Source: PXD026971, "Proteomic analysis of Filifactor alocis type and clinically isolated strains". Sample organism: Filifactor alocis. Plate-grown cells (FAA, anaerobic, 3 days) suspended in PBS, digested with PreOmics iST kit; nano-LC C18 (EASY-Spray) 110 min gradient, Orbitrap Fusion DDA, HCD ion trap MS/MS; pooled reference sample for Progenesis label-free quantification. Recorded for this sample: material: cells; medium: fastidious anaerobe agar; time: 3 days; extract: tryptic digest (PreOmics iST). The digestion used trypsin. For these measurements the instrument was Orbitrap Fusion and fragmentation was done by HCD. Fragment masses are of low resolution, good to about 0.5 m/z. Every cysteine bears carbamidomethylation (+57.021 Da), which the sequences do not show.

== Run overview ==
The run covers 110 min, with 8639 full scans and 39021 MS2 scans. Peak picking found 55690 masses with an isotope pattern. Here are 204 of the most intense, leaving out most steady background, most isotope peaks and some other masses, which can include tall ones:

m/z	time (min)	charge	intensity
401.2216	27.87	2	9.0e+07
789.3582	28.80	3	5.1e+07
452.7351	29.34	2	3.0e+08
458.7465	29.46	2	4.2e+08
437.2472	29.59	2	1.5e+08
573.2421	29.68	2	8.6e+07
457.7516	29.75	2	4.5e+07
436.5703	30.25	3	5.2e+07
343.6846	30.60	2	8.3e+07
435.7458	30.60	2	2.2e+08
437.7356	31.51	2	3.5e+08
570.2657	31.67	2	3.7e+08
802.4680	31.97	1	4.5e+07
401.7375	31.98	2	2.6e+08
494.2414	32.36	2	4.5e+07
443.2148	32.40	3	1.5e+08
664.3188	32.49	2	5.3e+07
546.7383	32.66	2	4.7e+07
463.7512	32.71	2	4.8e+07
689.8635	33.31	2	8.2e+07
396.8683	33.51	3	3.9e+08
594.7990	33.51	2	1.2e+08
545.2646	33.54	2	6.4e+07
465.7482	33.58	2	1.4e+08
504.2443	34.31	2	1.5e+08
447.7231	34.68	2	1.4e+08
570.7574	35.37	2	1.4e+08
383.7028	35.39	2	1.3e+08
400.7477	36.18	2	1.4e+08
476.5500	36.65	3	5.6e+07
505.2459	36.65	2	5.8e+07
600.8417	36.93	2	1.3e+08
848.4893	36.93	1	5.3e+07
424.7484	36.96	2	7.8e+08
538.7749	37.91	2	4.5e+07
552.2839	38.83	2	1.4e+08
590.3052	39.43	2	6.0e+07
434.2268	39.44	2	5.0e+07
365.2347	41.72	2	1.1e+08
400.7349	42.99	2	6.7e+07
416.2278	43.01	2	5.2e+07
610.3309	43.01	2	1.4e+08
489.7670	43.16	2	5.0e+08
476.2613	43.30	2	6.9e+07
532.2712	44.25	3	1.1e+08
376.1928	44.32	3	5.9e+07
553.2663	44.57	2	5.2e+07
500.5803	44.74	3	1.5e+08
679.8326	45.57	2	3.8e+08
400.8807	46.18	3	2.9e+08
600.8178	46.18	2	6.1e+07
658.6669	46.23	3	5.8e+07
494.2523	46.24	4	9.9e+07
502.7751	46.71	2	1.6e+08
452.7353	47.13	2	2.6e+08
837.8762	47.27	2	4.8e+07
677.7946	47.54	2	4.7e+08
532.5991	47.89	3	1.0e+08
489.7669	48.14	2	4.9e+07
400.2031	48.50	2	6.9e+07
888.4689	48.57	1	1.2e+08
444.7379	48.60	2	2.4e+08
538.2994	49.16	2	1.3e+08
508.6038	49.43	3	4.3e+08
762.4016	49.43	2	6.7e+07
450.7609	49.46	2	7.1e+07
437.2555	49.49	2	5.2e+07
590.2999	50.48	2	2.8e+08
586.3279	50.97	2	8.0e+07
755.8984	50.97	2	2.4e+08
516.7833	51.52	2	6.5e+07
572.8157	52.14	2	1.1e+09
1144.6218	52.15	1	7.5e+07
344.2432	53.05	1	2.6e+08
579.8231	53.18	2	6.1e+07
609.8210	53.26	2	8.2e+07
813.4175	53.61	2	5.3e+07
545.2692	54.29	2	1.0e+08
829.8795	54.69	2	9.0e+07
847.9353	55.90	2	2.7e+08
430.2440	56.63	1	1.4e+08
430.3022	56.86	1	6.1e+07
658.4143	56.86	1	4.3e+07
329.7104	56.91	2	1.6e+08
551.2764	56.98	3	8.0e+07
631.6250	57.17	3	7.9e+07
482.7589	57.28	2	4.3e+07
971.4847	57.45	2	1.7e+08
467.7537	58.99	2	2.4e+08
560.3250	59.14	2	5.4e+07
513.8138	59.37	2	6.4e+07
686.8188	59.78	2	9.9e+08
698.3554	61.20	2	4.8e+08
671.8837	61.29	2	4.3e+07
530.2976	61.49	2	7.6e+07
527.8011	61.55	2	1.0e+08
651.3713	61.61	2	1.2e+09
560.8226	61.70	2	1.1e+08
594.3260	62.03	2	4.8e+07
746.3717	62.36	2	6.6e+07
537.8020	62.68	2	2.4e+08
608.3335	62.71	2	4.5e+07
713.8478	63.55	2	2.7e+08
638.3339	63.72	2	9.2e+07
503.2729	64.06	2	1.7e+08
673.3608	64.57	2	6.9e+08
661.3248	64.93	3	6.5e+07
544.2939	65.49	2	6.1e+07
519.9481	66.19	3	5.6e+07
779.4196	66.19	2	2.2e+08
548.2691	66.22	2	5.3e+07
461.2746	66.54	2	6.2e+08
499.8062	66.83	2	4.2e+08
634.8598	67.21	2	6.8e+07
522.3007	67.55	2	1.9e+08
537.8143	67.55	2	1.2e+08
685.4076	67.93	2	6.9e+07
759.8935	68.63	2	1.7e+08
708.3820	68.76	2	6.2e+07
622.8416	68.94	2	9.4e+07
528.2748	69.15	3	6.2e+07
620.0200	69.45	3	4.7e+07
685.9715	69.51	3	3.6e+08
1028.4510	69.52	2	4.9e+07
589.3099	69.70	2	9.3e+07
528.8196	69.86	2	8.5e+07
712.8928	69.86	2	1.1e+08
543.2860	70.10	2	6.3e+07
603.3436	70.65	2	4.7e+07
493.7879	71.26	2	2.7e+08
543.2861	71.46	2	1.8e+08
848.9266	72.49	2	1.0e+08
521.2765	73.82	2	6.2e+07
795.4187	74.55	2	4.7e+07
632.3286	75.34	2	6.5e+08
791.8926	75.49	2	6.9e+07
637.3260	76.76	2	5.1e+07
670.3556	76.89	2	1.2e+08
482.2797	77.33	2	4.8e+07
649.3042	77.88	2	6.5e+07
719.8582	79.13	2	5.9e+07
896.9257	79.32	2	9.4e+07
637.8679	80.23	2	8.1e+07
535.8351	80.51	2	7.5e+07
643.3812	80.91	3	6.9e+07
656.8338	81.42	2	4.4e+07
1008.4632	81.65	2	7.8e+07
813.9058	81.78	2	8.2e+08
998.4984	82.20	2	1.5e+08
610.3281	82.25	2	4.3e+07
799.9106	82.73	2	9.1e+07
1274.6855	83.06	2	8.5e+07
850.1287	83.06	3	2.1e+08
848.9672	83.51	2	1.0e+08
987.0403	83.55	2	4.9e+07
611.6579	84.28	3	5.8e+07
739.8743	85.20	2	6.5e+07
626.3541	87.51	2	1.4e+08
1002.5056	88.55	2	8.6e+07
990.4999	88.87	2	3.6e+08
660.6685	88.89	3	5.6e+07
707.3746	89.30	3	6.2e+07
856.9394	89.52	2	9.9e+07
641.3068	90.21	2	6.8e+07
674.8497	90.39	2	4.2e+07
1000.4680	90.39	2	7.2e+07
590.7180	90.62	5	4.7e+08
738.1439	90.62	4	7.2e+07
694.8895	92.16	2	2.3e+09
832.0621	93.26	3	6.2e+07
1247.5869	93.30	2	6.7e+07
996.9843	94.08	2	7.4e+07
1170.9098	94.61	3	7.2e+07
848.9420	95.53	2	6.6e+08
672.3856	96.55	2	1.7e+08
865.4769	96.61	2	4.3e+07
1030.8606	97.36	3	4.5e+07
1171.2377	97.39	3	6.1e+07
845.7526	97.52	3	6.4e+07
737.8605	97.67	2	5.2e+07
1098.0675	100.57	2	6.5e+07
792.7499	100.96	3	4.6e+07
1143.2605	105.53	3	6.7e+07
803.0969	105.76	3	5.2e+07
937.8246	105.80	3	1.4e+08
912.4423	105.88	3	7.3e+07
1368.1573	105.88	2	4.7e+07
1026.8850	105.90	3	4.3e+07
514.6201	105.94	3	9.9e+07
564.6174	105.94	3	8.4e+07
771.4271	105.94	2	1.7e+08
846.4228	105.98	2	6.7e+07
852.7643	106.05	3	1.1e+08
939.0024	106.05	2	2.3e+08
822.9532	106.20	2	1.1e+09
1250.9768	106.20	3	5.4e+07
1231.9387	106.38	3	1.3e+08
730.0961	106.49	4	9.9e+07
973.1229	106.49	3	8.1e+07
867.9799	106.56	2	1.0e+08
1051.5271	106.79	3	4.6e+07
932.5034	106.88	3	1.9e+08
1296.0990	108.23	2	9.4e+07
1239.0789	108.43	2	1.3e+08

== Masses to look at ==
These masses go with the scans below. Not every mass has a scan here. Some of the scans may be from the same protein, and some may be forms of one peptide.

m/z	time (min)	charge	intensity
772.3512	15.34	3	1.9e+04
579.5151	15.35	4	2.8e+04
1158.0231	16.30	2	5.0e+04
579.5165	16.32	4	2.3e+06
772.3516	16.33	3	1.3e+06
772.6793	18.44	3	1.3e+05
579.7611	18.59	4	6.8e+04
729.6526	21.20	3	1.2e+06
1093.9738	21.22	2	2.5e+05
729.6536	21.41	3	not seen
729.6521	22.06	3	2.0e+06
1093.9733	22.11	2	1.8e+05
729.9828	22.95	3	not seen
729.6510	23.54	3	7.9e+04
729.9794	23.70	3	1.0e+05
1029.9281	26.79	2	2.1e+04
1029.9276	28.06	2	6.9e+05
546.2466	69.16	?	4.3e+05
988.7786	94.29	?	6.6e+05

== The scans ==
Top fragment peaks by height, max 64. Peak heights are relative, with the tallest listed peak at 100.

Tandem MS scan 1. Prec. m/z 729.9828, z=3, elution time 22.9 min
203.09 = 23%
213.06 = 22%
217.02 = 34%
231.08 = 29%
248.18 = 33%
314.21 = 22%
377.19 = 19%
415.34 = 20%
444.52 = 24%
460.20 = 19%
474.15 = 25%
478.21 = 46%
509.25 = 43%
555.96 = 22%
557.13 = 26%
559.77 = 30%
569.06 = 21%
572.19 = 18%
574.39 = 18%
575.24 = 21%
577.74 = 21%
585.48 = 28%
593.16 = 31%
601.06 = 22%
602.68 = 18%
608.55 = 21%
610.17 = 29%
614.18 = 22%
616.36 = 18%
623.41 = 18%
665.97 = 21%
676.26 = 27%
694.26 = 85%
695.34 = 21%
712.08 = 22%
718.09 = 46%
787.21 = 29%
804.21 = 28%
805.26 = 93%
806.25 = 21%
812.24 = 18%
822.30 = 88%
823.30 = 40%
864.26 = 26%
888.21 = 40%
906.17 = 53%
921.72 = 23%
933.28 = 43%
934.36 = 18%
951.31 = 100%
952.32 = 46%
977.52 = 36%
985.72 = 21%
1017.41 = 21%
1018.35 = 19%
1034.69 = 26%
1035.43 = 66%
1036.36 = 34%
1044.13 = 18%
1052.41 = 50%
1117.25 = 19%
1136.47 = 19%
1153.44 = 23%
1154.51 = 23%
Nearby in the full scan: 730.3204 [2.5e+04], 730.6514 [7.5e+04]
Hits:
1) KTDEN(deam)SETETTEQTDTETK - 85%
Protein: PPIC-type PPIASE domain protein (HMPREF0389_00275, D6GRR9)
Peak labels:
| m/z | ion |
|---|---|
| 951.31 | y8 |
| 805.26 | b7 |
| 822.30 | y7 |
| 694.26 | y6 |
| 1035.43 | b9 |
| 906.17 | b16++ or b8 |
| 1052.41 | y9 |
| 952.32 | y8 iso1 |
| 478.21 | y4 |
| 509.25 | b9-H2O++ |
| 823.30 | y7 iso1 |
| 1036.36 | b9 iso1 |
| 248.18 | y2 |
| 593.16 | y5 |
| 559.77 | b10-H2O++ |
| 231.08 | y2-NH3 |
| 787.21 | b7-H2O |
| 610.17 | b11-H2O++ |
| 676.26 | b6 |
| 474.15 | b4 |
| 1153.44 | y10 |
| 213.06 | b2-NH3 |
| 575.24 | y5-H2O |
| 577.74 | y10++ |
| 695.34 | y6 iso1 |
| 806.25 | b7 iso1 |
| 377.19 | y3 |
| 1136.47 | b10 or y10-NH3 |
| 460.20 | y4-H2O |
| 572.19 | b5-NH3 |

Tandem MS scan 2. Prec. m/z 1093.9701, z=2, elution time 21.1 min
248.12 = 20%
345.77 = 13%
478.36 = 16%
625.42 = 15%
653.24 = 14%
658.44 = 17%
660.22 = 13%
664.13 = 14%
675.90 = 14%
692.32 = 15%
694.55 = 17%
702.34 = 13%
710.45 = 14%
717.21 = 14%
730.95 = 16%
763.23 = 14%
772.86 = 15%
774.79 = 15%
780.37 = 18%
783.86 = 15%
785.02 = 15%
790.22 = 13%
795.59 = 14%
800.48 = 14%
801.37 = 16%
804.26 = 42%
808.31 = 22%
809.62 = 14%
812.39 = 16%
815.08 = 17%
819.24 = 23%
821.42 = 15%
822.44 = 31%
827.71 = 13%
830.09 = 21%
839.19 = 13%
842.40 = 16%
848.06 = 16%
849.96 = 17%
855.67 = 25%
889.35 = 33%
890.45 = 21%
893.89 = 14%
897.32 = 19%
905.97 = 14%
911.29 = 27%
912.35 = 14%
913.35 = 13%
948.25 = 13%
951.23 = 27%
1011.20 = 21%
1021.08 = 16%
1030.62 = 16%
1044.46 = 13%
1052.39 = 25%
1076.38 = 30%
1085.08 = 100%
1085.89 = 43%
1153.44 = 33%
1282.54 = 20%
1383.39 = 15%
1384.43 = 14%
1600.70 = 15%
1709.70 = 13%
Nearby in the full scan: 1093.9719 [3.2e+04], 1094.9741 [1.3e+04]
Compared with scan 1, this peptide measures about 1.00 Da lighter. Recurring here: scan 1's y2, y7, y8, y9 and y10.
Hits:
1) KTDENSETETTEQTDTETK - 90%
Protein: PPIC-type PPIASE domain protein (HMPREF0389_00275, D6GRR9)
Peak labels:
| m/z | ion |
|---|---|
| 1085.08 | precursor-H2O++ |
| 804.26 | b7 |
| 1153.44 | y10 |
| 822.44 | y7 |
| 951.23 | y8 |
| 1052.39 | y9 |
| 248.12 | y2 |
| 1282.54 | y11 |
| 1021.08 | b18++ or y18-H2O++ |
| 692.32 | y12++ |
| 800.48 | y14++ |
| 905.97 | b16++ |
| 1709.70 | b15 |

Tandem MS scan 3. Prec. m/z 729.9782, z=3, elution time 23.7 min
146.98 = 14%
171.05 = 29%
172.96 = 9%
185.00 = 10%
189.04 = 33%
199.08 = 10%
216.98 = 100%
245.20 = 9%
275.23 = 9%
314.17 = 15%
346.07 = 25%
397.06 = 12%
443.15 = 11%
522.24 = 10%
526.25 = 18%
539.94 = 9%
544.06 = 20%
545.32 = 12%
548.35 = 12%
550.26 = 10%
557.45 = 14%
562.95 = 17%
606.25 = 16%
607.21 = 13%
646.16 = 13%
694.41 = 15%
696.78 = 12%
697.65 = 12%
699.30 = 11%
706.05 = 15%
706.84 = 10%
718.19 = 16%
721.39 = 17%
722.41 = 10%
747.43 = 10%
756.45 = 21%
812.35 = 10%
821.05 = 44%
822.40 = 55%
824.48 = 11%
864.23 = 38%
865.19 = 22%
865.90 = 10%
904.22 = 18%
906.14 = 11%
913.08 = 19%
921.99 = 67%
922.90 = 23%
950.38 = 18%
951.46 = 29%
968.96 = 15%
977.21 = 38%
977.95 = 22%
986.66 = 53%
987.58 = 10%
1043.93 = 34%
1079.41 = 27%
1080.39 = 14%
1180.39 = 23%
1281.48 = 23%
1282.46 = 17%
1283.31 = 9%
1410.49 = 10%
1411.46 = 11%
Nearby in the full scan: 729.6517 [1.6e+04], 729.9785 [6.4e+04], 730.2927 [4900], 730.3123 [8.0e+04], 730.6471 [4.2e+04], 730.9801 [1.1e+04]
Hits:
1) TDEN(deam)SETETTEQTDTETKK - 98%
Protein: PPIC-type PPIASE domain protein (HMPREF0389_00275, D6GRR9)
Peak labels:
| m/z | ion |
|---|---|
| 216.98 | b2 |
| 921.99 | y16++ |
| 822.40 | y7 |
| 986.66 | y17++ |
| 821.05 | y14++ |
| 864.23 | y15++ |
| 1043.93 | y18++ |
| 189.04 | a2 |
| 1079.41 | y9 |
| 346.07 | b3 |
| 1281.48 | y11 |
| 1180.39 | y10 |
| 756.45 | y13++ |
| 950.38 | y8 |
| 721.39 | y6 |
| 1282.46 | y11 iso1 |
| 606.25 | y5 |
| 706.05 | y12++ |
| 1080.39 | y9 iso1 |
| 146.98 | y1 |
| 1411.46 | y12 iso1 |
| 1410.49 | y12 |
| 722.41 | y6 iso1 |
| 747.43 | y13-H2O++ |
| 275.23 | y2 |

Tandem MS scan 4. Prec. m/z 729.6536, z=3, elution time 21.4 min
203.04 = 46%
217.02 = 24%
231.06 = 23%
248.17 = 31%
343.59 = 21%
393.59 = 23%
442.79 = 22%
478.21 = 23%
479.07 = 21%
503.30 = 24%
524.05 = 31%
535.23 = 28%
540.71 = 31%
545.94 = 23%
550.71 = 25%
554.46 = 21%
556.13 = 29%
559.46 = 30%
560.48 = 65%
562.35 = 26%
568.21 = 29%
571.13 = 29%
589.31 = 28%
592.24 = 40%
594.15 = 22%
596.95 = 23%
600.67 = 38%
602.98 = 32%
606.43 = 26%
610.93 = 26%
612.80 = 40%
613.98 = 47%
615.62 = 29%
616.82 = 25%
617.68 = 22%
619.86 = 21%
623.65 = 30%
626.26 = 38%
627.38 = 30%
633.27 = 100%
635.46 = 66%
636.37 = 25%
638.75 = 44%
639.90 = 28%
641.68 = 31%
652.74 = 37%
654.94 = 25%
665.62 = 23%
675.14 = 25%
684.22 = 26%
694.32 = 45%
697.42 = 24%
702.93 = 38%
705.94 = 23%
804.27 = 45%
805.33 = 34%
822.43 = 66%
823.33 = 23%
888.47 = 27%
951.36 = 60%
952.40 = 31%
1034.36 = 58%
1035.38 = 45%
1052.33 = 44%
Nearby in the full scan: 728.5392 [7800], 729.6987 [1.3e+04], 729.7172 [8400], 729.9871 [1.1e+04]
The same neutral mass as scan 2, in a different charge state and at about the same time. Recurring here: scan 2's b7, y2, y7, y8 and y9.
Hits:
1) KTDENSETETTEQTDTETK - 99%
Protein: PPIC-type PPIASE domain protein (HMPREF0389_00275, D6GRR9)
Peak labels:
| m/z | ion |
|---|---|
| 822.43 | y7 |
| 951.36 | y8 |
| 1034.36 | b9 |
| 694.32 | y6 |
| 804.27 | b7 |
| 1035.38 | b9 iso1 |
| 1052.33 | y9 |
| 641.68 | y11++ |
| 248.17 | y2 |
| 952.40 | y8 iso1 |
| 568.21 | b10++ or y10-H2O++ |
| 571.13 | b5-NH3 |
| 675.14 | b6 |
| 823.33 | y7 iso1 |
| 478.21 | y4 |
| 231.06 | y2-NH3 |

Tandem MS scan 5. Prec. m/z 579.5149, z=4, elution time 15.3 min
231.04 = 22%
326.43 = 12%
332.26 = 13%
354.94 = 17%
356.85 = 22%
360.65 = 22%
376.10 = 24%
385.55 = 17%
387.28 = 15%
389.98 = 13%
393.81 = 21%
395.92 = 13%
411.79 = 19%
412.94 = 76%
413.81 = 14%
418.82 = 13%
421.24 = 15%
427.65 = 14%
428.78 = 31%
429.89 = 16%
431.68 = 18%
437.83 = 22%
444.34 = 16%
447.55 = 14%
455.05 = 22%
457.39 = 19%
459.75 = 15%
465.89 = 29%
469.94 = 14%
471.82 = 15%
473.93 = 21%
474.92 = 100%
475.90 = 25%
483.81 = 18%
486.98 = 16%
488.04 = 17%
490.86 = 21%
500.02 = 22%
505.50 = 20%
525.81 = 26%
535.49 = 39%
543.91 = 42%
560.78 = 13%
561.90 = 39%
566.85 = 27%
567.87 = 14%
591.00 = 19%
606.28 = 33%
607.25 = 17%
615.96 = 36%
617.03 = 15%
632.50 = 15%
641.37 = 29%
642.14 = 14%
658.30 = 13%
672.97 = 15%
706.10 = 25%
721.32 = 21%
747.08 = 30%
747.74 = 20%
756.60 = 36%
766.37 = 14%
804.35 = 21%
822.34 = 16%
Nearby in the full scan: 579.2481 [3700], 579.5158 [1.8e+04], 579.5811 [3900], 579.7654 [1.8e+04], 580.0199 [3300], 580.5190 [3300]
Relative to scan 4, the neutral mass is about 128.09 Da heavier. Moved by the same mass, divided by the ion's charge: scan 4's y2 to 376.10 (y3 here), y4 to 606.28 (y5 here), y6 to 822.34 (y7 here), y11++ to 706.10 (y12++ here).
Hits:
1) KTDENSETETTEQTDTETKK - 99%
Protein: PPIC-type PPIASE domain protein (HMPREF0389_00275, D6GRR9)
Peak labels:
| m/z | ion |
|---|---|
| 756.60 | y13++ |
| 606.28 | y5 |
| 641.37 | y11++ |
| 706.10 | y12++ |
| 376.10 | y3 |
| 804.35 | b7 or y7-H2O |
| 721.32 | y6 |
| 591.00 | y10++ |
| 607.25 | y5 iso1 |
| 822.34 | y7 |

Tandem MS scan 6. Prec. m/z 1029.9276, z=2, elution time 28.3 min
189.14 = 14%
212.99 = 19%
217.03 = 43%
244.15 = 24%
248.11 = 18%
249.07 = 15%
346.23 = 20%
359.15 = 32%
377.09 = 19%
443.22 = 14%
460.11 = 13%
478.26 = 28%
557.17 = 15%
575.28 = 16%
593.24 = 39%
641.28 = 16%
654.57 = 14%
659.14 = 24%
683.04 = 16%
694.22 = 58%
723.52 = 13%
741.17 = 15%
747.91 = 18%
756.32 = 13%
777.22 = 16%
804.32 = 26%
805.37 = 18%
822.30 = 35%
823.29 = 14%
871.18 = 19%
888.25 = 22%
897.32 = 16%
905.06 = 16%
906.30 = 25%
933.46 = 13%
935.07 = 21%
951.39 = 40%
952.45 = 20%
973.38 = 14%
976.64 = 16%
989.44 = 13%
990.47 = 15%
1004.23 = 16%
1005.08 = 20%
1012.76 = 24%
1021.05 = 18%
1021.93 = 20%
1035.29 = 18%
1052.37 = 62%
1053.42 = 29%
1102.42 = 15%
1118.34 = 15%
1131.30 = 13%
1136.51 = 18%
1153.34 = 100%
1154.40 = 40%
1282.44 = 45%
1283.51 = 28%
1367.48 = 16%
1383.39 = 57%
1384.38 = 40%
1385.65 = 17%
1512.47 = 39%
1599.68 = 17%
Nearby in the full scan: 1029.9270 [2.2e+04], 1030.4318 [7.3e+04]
Against scan 2, this peptide measures about 128.09 Da lighter. Recurring here: scan 2's y2, y7, y8, y9, y10 and y11.
Hits:
1) TDENSETETTEQTDTETK - 99%
Protein: PPIC-type PPIASE domain protein (HMPREF0389_00275, D6GRR9)
Peak labels:
| m/z | ion |
|---|---|
| 1153.34 | y10 |
| 1052.37 | y9 |
| 694.22 | y6 |
| 1383.39 | y12 |
| 1282.44 | y11 |
| 217.03 | b2 |
| 1154.40 | y10 iso1 |
| 1384.38 | y12 iso1 |
| 951.39 | y8 |
| 593.24 | y5 |
| 1512.47 | y13 |
| 822.30 | y7 |
| 359.15 | y3-H2O |
| 1053.42 | y9 iso1 |
| 1283.51 | y11 iso1 |
| 478.26 | y4 |
| 804.32 | y7-H2O |
| 906.30 | b8 |
| 659.14 | b6-NH3 |
| 888.25 | b8-H2O |
| 952.45 | y8 iso1 |
| 377.09 | y3 |
| 747.91 | y13-H2O++ |
| 248.11 | y2 |
| 1021.05 | precursor-H2O++ |
| 1599.68 | y14 |
| 777.22 | b7 |
| 189.14 | a2 |
| 823.29 | y7 iso1 |
| 460.11 | b4 |

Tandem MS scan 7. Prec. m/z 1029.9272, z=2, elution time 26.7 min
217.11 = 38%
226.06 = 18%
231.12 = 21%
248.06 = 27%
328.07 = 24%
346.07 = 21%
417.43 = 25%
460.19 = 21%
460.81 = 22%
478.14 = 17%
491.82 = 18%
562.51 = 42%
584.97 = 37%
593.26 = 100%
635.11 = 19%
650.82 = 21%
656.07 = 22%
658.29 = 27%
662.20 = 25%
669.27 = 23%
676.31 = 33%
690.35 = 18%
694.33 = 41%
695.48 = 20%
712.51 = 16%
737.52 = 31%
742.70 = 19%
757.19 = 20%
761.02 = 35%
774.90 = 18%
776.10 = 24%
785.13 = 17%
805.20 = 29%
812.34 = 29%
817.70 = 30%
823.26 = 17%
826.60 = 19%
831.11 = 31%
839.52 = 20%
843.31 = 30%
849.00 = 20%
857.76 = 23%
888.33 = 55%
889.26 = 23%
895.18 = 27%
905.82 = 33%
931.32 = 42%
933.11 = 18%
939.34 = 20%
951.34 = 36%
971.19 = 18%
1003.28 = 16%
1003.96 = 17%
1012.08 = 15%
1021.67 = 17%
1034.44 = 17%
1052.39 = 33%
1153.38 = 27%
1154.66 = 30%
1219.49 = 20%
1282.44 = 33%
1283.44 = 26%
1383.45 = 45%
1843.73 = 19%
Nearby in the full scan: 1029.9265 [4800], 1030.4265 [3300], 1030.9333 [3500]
Same precursor as scan 6, but 2 min earlier. Shared peaks include scan 6's y4, y5, y6, y8, y9, y10, y11 and y12.
Hits:
1) TDENSETETTEQTDTETK - 99%
Protein: PPIC-type PPIASE domain protein (HMPREF0389_00275, D6GRR9)
Peak labels:
| m/z | ion |
|---|---|
| 593.26 | y5 |
| 888.33 | b8-H2O |
| 1383.45 | y12 |
| 694.33 | y6 |
| 217.11 | b2 |
| 951.34 | y8 |
| 676.31 | b6 |
| 1052.39 | y9 |
| 1282.44 | y11 |
| 805.20 | y7-NH3 |
| 248.06 | y2 |
| 658.29 | b6-H2O |
| 1153.38 | y10 |
| 1283.44 | y11 iso1 |
| 328.07 | b3-H2O |
| 857.76 | y15++ |
| 231.12 | y2-NH3 |
| 460.19 | b4 or y4-H2O |
| 346.07 | b3 |
| 1219.49 | b11-H2O |
| 695.48 | y6 iso1 |
| 1034.44 | y9-H2O |
| 478.14 | y4 |
| 1021.67 | precursor-NH3++ |

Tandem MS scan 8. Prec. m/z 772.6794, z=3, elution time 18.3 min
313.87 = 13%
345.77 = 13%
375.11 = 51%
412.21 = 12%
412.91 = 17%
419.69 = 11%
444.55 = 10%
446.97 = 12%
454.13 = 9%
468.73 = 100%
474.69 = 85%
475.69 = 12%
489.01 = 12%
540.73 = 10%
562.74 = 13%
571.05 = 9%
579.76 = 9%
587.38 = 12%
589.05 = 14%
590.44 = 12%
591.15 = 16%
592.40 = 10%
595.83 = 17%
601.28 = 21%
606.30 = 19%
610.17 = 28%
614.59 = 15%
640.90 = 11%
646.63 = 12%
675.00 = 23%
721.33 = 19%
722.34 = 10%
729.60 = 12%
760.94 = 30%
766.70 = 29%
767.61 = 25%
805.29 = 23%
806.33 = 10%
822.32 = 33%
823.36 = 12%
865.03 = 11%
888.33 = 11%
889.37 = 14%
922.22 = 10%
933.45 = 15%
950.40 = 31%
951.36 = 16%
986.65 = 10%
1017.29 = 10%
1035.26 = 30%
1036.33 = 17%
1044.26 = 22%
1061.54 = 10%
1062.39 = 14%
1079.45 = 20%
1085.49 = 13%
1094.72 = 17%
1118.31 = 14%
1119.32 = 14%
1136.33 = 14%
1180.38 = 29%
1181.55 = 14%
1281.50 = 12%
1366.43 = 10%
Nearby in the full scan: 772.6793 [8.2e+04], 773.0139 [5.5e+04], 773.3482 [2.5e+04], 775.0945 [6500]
Compared with scan 5, the neutral mass is about 0.99 Da heavier. Shared peaks include scan 5's y5, y6 and y7.
Hits:
1) KTDEN(deam)SETETTEQTDTETKK - 75%
Protein: PPIC-type PPIASE domain protein (HMPREF0389_00275, D6GRR9), if the peptide is right
Peak labels:
| m/z | ion |
|---|---|
| 822.32 | y7 |
| 950.40 | y8 |
| 1035.26 | b9 |
| 766.70 | precursor-H2O+++ |
| 610.17 | b11-H2O++ |
| 805.29 | b7 |
| 1079.45 | y9 |
| 721.33 | y6 |
| 606.30 | y5 |
| 1094.72 | y19++ |
| 1036.33 | b9 iso1 |
| 951.36 | y8 iso1 |
| 1136.33 | b10 |
| 1062.39 | y9-NH3 |
| 1085.49 | b19++ or y19-H2O++ |
| 1281.50 | y11 |
| 823.36 | y7 iso1 |
| 888.33 | b8-H2O |
| 1366.43 | b12 |
| 722.34 | y6 iso1 |
| 986.65 | y17++ |
| 1017.29 | b9-H2O |
| 806.33 | b7 iso1 |

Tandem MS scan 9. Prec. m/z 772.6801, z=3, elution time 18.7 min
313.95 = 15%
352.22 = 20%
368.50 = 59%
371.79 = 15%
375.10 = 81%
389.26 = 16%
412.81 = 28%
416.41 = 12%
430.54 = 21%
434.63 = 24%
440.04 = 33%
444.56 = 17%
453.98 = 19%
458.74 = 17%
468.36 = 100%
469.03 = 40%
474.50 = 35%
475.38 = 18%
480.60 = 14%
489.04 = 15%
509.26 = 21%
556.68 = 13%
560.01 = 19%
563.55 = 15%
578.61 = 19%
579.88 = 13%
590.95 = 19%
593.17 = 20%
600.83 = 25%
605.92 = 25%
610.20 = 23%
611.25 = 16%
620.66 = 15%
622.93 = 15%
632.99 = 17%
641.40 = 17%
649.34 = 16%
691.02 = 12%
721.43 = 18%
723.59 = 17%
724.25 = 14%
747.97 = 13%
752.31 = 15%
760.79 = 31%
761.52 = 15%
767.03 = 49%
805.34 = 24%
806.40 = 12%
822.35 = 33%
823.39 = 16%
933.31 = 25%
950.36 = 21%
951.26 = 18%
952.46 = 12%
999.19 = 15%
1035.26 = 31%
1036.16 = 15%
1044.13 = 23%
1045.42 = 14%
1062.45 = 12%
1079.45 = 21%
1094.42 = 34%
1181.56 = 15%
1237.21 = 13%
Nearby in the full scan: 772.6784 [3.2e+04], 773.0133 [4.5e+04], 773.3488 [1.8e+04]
Relative to scan 5, this peptide measures about 0.99 Da heavier. Shared peaks include that scan's y6, y7, y10++ and y11++.
Hits:
1) KTDEN(deam)SETETTEQTDTETKK - 85%
Protein: PPIC-type PPIASE domain protein (HMPREF0389_00275, D6GRR9)
Peak labels:
| m/z | ion |
|---|---|
| 767.03 | precursor-H2O+++ |
| 1094.42 | y19++ |
| 822.35 | y7 |
| 1035.26 | b9 |
| 805.34 | b7 or y7-NH3 |
| 1044.13 | y18++ |
| 950.36 | y8 |
| 1079.45 | y9 |
| 590.95 | y10++ |
| 721.43 | y6 |
| 641.40 | y11++ |
| 823.39 | y7 iso1 |
| 1036.16 | b9 iso1 |
| 1062.45 | y9-NH3 |

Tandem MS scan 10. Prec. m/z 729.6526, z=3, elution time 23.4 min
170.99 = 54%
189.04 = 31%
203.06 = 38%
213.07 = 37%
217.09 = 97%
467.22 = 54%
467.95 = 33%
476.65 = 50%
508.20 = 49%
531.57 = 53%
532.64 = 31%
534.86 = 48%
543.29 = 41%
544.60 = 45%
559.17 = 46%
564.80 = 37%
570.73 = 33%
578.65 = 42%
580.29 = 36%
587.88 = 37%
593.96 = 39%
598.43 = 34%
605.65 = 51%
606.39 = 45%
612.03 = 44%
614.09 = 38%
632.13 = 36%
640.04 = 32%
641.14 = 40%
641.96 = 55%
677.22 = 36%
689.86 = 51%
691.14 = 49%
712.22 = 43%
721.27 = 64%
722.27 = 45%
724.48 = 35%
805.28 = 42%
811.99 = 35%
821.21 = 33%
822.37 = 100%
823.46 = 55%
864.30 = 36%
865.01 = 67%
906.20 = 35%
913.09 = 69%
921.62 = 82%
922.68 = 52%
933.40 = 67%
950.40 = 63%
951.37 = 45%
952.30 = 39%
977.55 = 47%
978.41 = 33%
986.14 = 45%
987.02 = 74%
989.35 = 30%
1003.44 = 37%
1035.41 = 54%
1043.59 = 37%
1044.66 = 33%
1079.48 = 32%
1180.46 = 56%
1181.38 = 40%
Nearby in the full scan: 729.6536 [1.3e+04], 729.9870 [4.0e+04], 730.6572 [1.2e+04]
Against scan 3, the neutral mass is about 0.98 Da lighter. The peaks in common include scan 3's y6, y7, y8, y9, y10, y15++, y16++ and y18++.
Hits:
1) TDENSETETTEQTDTETKK - 99%
Protein: PPIC-type PPIASE domain protein (HMPREF0389_00275, D6GRR9)
Peak labels:
| m/z | ion |
|---|---|
| 822.37 | y7 |
| 217.09 | b2 |
| 921.62 | y16++ |
| 721.27 | y6 |
| 950.40 | y8 |
| 1180.46 | y10 |
| 823.46 | y7 iso1 |
| 986.14 | y17++ |
| 606.39 | y5 |
| 951.37 | y8 iso1 |
| 1181.38 | y10 iso1 |
| 641.14 | y11++ |
| 1043.59 | y18++ |
| 864.30 | y15++ |
| 906.20 | b8 or b16++ |
| 1079.48 | y9 |
| 189.04 | a2 |
| 989.35 | b9-H2O |

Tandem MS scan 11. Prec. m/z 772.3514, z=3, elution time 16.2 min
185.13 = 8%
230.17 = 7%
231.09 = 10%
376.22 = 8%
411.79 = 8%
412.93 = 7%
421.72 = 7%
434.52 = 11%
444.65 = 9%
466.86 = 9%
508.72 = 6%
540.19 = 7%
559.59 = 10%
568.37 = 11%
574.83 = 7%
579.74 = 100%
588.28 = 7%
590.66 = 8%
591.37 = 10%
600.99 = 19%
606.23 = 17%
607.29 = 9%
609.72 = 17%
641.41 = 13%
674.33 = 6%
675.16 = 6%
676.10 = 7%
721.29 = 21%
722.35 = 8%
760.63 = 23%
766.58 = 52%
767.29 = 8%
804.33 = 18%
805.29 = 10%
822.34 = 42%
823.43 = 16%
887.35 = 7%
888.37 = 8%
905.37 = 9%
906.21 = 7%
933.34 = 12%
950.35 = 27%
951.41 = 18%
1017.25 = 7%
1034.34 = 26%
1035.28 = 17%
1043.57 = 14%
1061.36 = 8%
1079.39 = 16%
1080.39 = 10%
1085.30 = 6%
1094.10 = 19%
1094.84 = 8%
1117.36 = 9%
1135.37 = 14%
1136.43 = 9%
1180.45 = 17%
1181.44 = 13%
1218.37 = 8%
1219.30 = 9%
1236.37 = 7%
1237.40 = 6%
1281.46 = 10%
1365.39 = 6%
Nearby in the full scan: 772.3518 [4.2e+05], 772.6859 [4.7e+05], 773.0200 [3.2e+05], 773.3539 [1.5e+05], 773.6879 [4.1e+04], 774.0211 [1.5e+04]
The same neutral mass as scan 5, at another charge. The peaks in common include that scan's y3, y5, y6, y7, y10++ and y11++.
Hits:
1) KTDENSETETTEQTDTETKK - 99%
Protein: PPIC-type PPIASE domain protein (HMPREF0389_00275, D6GRR9)
Peak labels:
| m/z | ion |
|---|---|
| 766.58 | precursor-H2O+++ |
| 822.34 | y7 |
| 950.35 | y8 |
| 1034.34 | b9 |
| 721.29 | y6 |
| 1094.10 | y19++ |
| 804.33 | b7 or y7-H2O |
| 951.41 | y8 iso1 |
| 606.23 | y5 |
| 609.72 | b11-H2O++ |
| 1180.45 | y10 |
| 1035.28 | b9 iso1 |
| 823.43 | y7 iso1 |
| 1079.39 | y9 |
| 1135.37 | b10 |
| 1043.57 | y18++ |
| 1181.44 | y10 iso1 |
| 641.41 | y11++ |
| 933.34 | y8-NH3 |
| 568.37 | b10++ |
| 1080.39 | y9 iso1 |
| 1281.46 | y11 |
| 1117.36 | b10-H2O |
| 905.37 | b8 |
| 1136.43 | b10 iso1 |
| 607.29 | y5 iso1 |
| 722.35 | y6 iso1 |
| 376.22 | y3 |
| 888.37 | b8-NH3 |
| 590.66 | y10++ |
| 1218.37 | b11-H2O |
| 411.79 | y7++ |
| 1061.36 | y9-H2O |
| 540.19 | y9++ |
| 230.17 | b2 |
| 1017.25 | b9-NH3 |
| 887.35 | b8-H2O |
| 1236.37 | b11 |
| 674.33 | b12-H2O++ |
| 1237.40 | b11 iso1 |
| 1365.39 | b12 |

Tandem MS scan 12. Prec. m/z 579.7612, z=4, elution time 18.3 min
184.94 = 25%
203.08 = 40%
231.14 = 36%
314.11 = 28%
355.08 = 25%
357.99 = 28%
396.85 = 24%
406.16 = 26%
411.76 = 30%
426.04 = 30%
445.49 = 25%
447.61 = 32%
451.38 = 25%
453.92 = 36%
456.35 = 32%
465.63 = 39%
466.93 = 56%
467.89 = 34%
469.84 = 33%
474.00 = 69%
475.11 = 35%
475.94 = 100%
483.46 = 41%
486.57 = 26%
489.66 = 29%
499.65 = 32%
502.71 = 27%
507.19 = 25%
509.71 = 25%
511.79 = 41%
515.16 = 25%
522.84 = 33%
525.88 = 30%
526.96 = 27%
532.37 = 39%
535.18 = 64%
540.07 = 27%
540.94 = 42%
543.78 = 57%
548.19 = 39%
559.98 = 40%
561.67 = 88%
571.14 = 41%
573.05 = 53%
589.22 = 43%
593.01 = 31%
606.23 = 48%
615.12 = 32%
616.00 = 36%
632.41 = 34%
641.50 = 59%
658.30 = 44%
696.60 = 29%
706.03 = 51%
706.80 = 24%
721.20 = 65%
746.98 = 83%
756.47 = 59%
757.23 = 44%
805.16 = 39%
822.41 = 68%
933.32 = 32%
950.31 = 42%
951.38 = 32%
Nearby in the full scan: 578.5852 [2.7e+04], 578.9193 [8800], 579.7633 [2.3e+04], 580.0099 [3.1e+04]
The same neutral mass as scan 9, in a different charge state and at about the same time. Recurring here: scan 9's y6, y7, y8 and y11++.
Hits:
1) KTDEN(deam)SETETTEQTDTETKK - 95%
Protein: PPIC-type PPIASE domain protein (HMPREF0389_00275, D6GRR9)
Peak labels:
| m/z | ion |
|---|---|
| 474.00 | b4 |
| 822.41 | y7 |
| 721.20 | y6 |
| 641.50 | y11++ |
| 756.47 | y13++ |
| 706.03 | y12++ |
| 606.23 | y5 |
| 950.31 | y8 |
| 805.16 | b7 |
| 951.38 | y8 iso1 |
| 411.76 | y7++ |
| 696.60 | y12-H2O++ or y18+++ |
| 540.07 | y9++ |

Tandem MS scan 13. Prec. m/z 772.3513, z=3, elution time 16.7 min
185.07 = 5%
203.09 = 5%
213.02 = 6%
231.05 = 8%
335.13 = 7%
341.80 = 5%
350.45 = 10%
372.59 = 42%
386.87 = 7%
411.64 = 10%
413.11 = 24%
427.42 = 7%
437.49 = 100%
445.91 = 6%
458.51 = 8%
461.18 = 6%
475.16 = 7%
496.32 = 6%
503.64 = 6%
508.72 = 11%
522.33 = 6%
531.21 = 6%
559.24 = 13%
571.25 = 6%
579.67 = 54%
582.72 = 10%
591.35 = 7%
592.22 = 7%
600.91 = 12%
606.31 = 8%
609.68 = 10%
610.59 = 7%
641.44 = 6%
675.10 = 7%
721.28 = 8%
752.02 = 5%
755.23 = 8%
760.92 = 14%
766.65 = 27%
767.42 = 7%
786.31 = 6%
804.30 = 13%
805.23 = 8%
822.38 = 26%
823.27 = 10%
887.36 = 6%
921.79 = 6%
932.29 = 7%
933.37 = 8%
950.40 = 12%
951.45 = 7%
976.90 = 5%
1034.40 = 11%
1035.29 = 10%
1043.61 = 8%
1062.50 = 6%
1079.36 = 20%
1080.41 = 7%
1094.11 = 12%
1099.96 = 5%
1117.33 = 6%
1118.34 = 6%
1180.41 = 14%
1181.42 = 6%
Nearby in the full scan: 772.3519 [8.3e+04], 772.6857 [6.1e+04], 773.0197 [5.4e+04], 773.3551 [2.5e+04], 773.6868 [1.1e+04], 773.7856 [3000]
Same precursor as scan 11 and at about the same time. Shared peaks include scan 11's y7, y7++, y8, y9, y10, y11++, y18++ and y19++.
Hits:
1) KTDENSETETTEQTDTETKK - 99%
Protein: PPIC-type PPIASE domain protein (HMPREF0389_00275, D6GRR9)
Peak labels:
| m/z | ion |
|---|---|
| 766.65 | precursor-H2O+++ |
| 822.38 | y7 |
| 1079.36 | y9 |
| 1180.41 | y10 |
| 804.30 | b7 |
| 559.24 | b10-H2O++ |
| 950.40 | y8 |
| 1094.11 | y19++ |
| 1034.40 | b9 |
| 411.64 | y7++ |
| 823.27 | y7 iso1 |
| 609.68 | b11-H2O++ |
| 721.28 | y6 |
| 1043.61 | y18++ |
| 606.31 | y5 |
| 933.37 | y8-NH3 |
| 805.23 | b7 iso1 |
| 1080.41 | y9 iso1 |
| 951.45 | y8 iso1 |
| 1062.50 | y9-NH3 |
| 1181.42 | y10 iso1 |
| 641.44 | y11++ |
| 887.36 | b8-H2O |
| 213.02 | b2-NH3 |
| 786.31 | b7-H2O |
| 976.90 | y17-H2O++ |

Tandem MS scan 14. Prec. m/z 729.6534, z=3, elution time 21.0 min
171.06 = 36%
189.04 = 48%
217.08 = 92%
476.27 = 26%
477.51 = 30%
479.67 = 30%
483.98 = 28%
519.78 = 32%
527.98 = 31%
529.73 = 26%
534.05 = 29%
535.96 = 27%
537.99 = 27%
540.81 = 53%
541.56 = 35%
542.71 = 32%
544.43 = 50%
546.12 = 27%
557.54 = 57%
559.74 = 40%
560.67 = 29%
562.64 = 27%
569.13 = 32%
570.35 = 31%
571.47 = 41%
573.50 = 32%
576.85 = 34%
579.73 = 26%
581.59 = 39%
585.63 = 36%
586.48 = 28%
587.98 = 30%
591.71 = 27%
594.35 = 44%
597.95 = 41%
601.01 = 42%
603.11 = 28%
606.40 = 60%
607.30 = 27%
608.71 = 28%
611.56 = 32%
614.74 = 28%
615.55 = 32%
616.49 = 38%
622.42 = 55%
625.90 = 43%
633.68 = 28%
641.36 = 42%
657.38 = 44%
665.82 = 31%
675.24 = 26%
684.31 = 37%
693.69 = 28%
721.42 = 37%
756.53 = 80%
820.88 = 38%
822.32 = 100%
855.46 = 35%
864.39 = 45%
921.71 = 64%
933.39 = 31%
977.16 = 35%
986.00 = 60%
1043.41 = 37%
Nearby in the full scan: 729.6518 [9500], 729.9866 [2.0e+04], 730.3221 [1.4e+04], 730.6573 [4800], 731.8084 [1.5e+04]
The same precursor as scan 10, but 2 min earlier. Shared peaks include scan 10's y5, y6, y7, y11++, y15++, y16++, y17++ and y18++.
Hits:
1) TDENSETETTEQTDTETKK - 99%
Protein: PPIC-type PPIASE domain protein (HMPREF0389_00275, D6GRR9)
Peak labels:
| m/z | ion |
|---|---|
| 822.32 | y7 |
| 217.08 | b2 |
| 756.53 | y13++ |
| 921.71 | y16++ |
| 606.40 | y5 |
| 986.00 | y17++ |
| 189.04 | a2 |
| 864.39 | y15++ |
| 641.36 | y11++ |
| 820.88 | y14++ |
| 1043.41 | y18++ |
| 721.42 | y6 |
| 576.85 | y15+++ |
| 614.74 | y16+++ |
| 607.30 | y5 iso1 |

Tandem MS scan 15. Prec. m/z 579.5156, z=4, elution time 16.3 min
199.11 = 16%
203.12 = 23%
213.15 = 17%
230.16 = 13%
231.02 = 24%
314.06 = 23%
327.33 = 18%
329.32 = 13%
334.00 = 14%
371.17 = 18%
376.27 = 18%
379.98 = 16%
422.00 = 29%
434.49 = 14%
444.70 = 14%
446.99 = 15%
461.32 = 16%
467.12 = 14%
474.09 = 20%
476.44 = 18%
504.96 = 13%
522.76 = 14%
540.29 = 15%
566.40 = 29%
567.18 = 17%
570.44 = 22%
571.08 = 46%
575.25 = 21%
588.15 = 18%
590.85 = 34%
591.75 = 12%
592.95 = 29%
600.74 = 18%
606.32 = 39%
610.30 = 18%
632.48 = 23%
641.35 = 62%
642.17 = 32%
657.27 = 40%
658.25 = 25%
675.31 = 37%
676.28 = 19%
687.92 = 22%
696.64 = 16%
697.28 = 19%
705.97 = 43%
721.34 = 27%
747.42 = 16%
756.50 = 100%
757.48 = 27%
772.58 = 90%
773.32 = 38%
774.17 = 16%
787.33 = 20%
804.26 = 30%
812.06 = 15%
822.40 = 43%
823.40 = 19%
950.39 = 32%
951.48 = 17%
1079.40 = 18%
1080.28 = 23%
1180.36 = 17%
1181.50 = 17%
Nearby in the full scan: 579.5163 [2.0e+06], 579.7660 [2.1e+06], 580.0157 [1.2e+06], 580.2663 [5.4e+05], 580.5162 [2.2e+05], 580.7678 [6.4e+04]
The same neutral mass as scan 11, in a different charge state and at about the same time. Recurring here: that scan's y5, y6, y7, y8, y9, y9++, y10++ and y11++.
Hits:
1) KTDENSETETTEQTDTETKK - 99%
Protein: PPIC-type PPIASE domain protein (HMPREF0389_00275, D6GRR9)
Peak labels:
| m/z | ion |
|---|---|
| 756.50 | y13++ |
| 641.35 | y11++ |
| 705.97 | y12++ |
| 822.40 | y7 |
| 657.27 | b6-H2O |
| 606.32 | y5 |
| 675.31 | b6 |
| 590.85 | y10++ |
| 950.39 | y8 |
| 804.26 | b7 |
| 721.34 | y6 |
| 575.25 | precursor-H2O++++ |
| 787.33 | b7-NH3 |
| 474.09 | b4 |
| 823.40 | y7 iso1 |
| 676.28 | b6 iso1 |
| 376.27 | y3 |
| 1079.40 | y9 |
| 588.15 | b5 |
| 951.48 | y8 iso1 |
| 213.15 | b2-NH3 |
| 747.42 | b13++ or y13-H2O++ |
| 540.29 | y9++ |
| 230.16 | b2 |

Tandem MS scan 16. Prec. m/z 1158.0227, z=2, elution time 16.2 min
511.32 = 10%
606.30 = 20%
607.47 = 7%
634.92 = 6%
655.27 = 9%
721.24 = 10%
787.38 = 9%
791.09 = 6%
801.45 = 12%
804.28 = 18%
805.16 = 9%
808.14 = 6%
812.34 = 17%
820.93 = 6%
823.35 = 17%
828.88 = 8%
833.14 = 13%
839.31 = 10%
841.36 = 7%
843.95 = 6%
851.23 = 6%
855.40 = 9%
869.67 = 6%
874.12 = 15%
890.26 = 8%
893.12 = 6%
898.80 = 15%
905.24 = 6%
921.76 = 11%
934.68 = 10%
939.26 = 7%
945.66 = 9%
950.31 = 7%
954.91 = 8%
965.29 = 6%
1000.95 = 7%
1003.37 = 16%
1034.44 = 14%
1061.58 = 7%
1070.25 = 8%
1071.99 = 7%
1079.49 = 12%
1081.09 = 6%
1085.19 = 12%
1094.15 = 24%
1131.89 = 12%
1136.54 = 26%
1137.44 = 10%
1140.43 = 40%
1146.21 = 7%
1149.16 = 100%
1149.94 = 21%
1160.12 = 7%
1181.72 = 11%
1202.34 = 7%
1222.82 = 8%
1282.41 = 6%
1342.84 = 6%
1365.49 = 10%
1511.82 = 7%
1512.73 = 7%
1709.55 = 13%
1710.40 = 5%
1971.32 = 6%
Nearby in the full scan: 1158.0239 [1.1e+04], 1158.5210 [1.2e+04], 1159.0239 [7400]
Same neutral mass as scan 13, in a different charge state and at about the same time. The peaks in common include that scan's b7, b9, y5, y6, y8, y9 and y19++.
Hits:
1) KTDENSETETTEQTDTETKK - 99%
Protein: PPIC-type PPIASE domain protein (HMPREF0389_00275, D6GRR9)
Peak labels:
| m/z | ion |
|---|---|
| 1149.16 | precursor-H2O++ |
| 1094.15 | y19++ |
| 606.30 | y5 |
| 804.28 | b7 |
| 1034.44 | b9 |
| 1709.55 | b15 |
| 1079.49 | y9 |
| 1085.19 | b19++ or y19-H2O++ |
| 721.24 | y6 |
| 1365.49 | b12 |
| 787.38 | b7-NH3 |
| 805.16 | b7 iso1 |
| 855.40 | b15++ or y15-H2O++ |
| 950.31 | y8 |
| 1061.58 | y9-H2O |
| 607.47 | y5 iso1 |
| 820.93 | y14++ |
| 905.24 | b8 |
| 1710.40 | b15 iso1 |

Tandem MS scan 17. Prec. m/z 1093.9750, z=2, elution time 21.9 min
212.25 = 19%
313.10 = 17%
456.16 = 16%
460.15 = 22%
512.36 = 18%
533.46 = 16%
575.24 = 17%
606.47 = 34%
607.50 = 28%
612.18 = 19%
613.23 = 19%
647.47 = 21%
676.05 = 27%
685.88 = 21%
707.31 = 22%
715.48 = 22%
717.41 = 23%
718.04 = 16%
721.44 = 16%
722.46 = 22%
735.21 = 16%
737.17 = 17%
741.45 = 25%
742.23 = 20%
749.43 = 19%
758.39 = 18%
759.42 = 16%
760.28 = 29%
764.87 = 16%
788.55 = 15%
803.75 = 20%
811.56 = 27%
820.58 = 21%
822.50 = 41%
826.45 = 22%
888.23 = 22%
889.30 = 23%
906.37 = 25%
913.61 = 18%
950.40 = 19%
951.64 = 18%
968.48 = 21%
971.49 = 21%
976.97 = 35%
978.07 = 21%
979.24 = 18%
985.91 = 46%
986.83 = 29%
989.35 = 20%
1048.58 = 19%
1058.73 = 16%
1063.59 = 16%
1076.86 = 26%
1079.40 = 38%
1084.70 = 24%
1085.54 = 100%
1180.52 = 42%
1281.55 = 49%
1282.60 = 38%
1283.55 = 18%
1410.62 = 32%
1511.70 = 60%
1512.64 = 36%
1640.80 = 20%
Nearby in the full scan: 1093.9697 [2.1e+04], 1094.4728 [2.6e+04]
Same neutral mass as scan 10, at another charge. The peaks in common include that scan's y5, y6, y7, y8, y9, y10 and y17++.
Hits:
1) TDENSETETTEQTDTETKK - 99%
Protein: PPIC-type PPIASE domain protein (HMPREF0389_00275, D6GRR9)
Peak labels:
| m/z | ion |
|---|---|
| 1511.70 | y13 |
| 1281.55 | y11 |
| 985.91 | y17++ |
| 1180.52 | y10 |
| 822.50 | y7 |
| 1079.40 | y9 |
| 1282.60 | y11 iso1 |
| 1512.64 | y13 iso1 |
| 976.97 | y17-H2O++ |
| 606.47 | y5 |
| 1410.62 | y12 |
| 760.28 | b7-NH3 |
| 676.05 | b6 |
| 906.37 | b8 |
| 889.30 | b8-NH3 |
| 888.23 | b8-H2O |
| 460.15 | b4 |
| 989.35 | b9-H2O |
| 1640.80 | y14 |
| 950.40 | y8 |
| 721.44 | y6 |

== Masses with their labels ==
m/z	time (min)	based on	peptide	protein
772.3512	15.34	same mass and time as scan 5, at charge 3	KTDENSETETTEQTDTETKK	PPIC-type PPIASE domain protein (D6GRR9)
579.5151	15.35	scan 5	KTDENSETETTEQTDTETKK	PPIC-type PPIASE domain protein (D6GRR9)
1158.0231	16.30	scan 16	KTDENSETETTEQTDTETKK	PPIC-type PPIASE domain protein (D6GRR9)
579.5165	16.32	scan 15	KTDENSETETTEQTDTETKK	PPIC-type PPIASE domain protein (D6GRR9)
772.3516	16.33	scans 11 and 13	KTDENSETETTEQTDTETKK	PPIC-type PPIASE domain protein (D6GRR9)
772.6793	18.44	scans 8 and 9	KTDEN(deam)SETETTEQTDTETKK	PPIC-type PPIASE domain protein (D6GRR9)
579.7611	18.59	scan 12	KTDEN(deam)SETETTEQTDTETKK	PPIC-type PPIASE domain protein (D6GRR9)
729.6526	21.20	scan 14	TDENSETETTEQTDTETKK	PPIC-type PPIASE domain protein (D6GRR9)
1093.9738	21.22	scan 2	KTDENSETETTEQTDTETK	PPIC-type PPIASE domain protein (D6GRR9)
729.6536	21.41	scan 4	KTDENSETETTEQTDTETK	PPIC-type PPIASE domain protein (D6GRR9)
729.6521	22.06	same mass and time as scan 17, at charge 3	TDENSETETTEQTDTETKK	PPIC-type PPIASE domain protein (D6GRR9)
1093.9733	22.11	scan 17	TDENSETETTEQTDTETKK	PPIC-type PPIASE domain protein (D6GRR9)
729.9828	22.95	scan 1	KTDEN(deam)SETETTEQTDTETK	PPIC-type PPIASE domain protein (D6GRR9)
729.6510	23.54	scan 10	TDENSETETTEQTDTETKK	PPIC-type PPIASE domain protein (D6GRR9)
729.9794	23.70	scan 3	TDEN(deam)SETETTEQTDTETKK	PPIC-type PPIASE domain protein (D6GRR9)
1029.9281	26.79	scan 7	TDENSETETTEQTDTETK	PPIC-type PPIASE domain protein (D6GRR9)
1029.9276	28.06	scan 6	TDENSETETTEQTDTETK	PPIC-type PPIASE domain protein (D6GRR9)
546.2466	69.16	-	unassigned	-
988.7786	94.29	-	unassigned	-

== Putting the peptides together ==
- Scans 1, 2, 3, 4, 5, 6, 7, 9, 10, 11, 12, 13, 14, 15, 16 and 17: 4 peptides of PPIC-type PPIASE domain protein (HMPREF0389_00275, D6GRR9). These scans cover residues 346-365 of its 365 residues. Scan 8 may belong here too.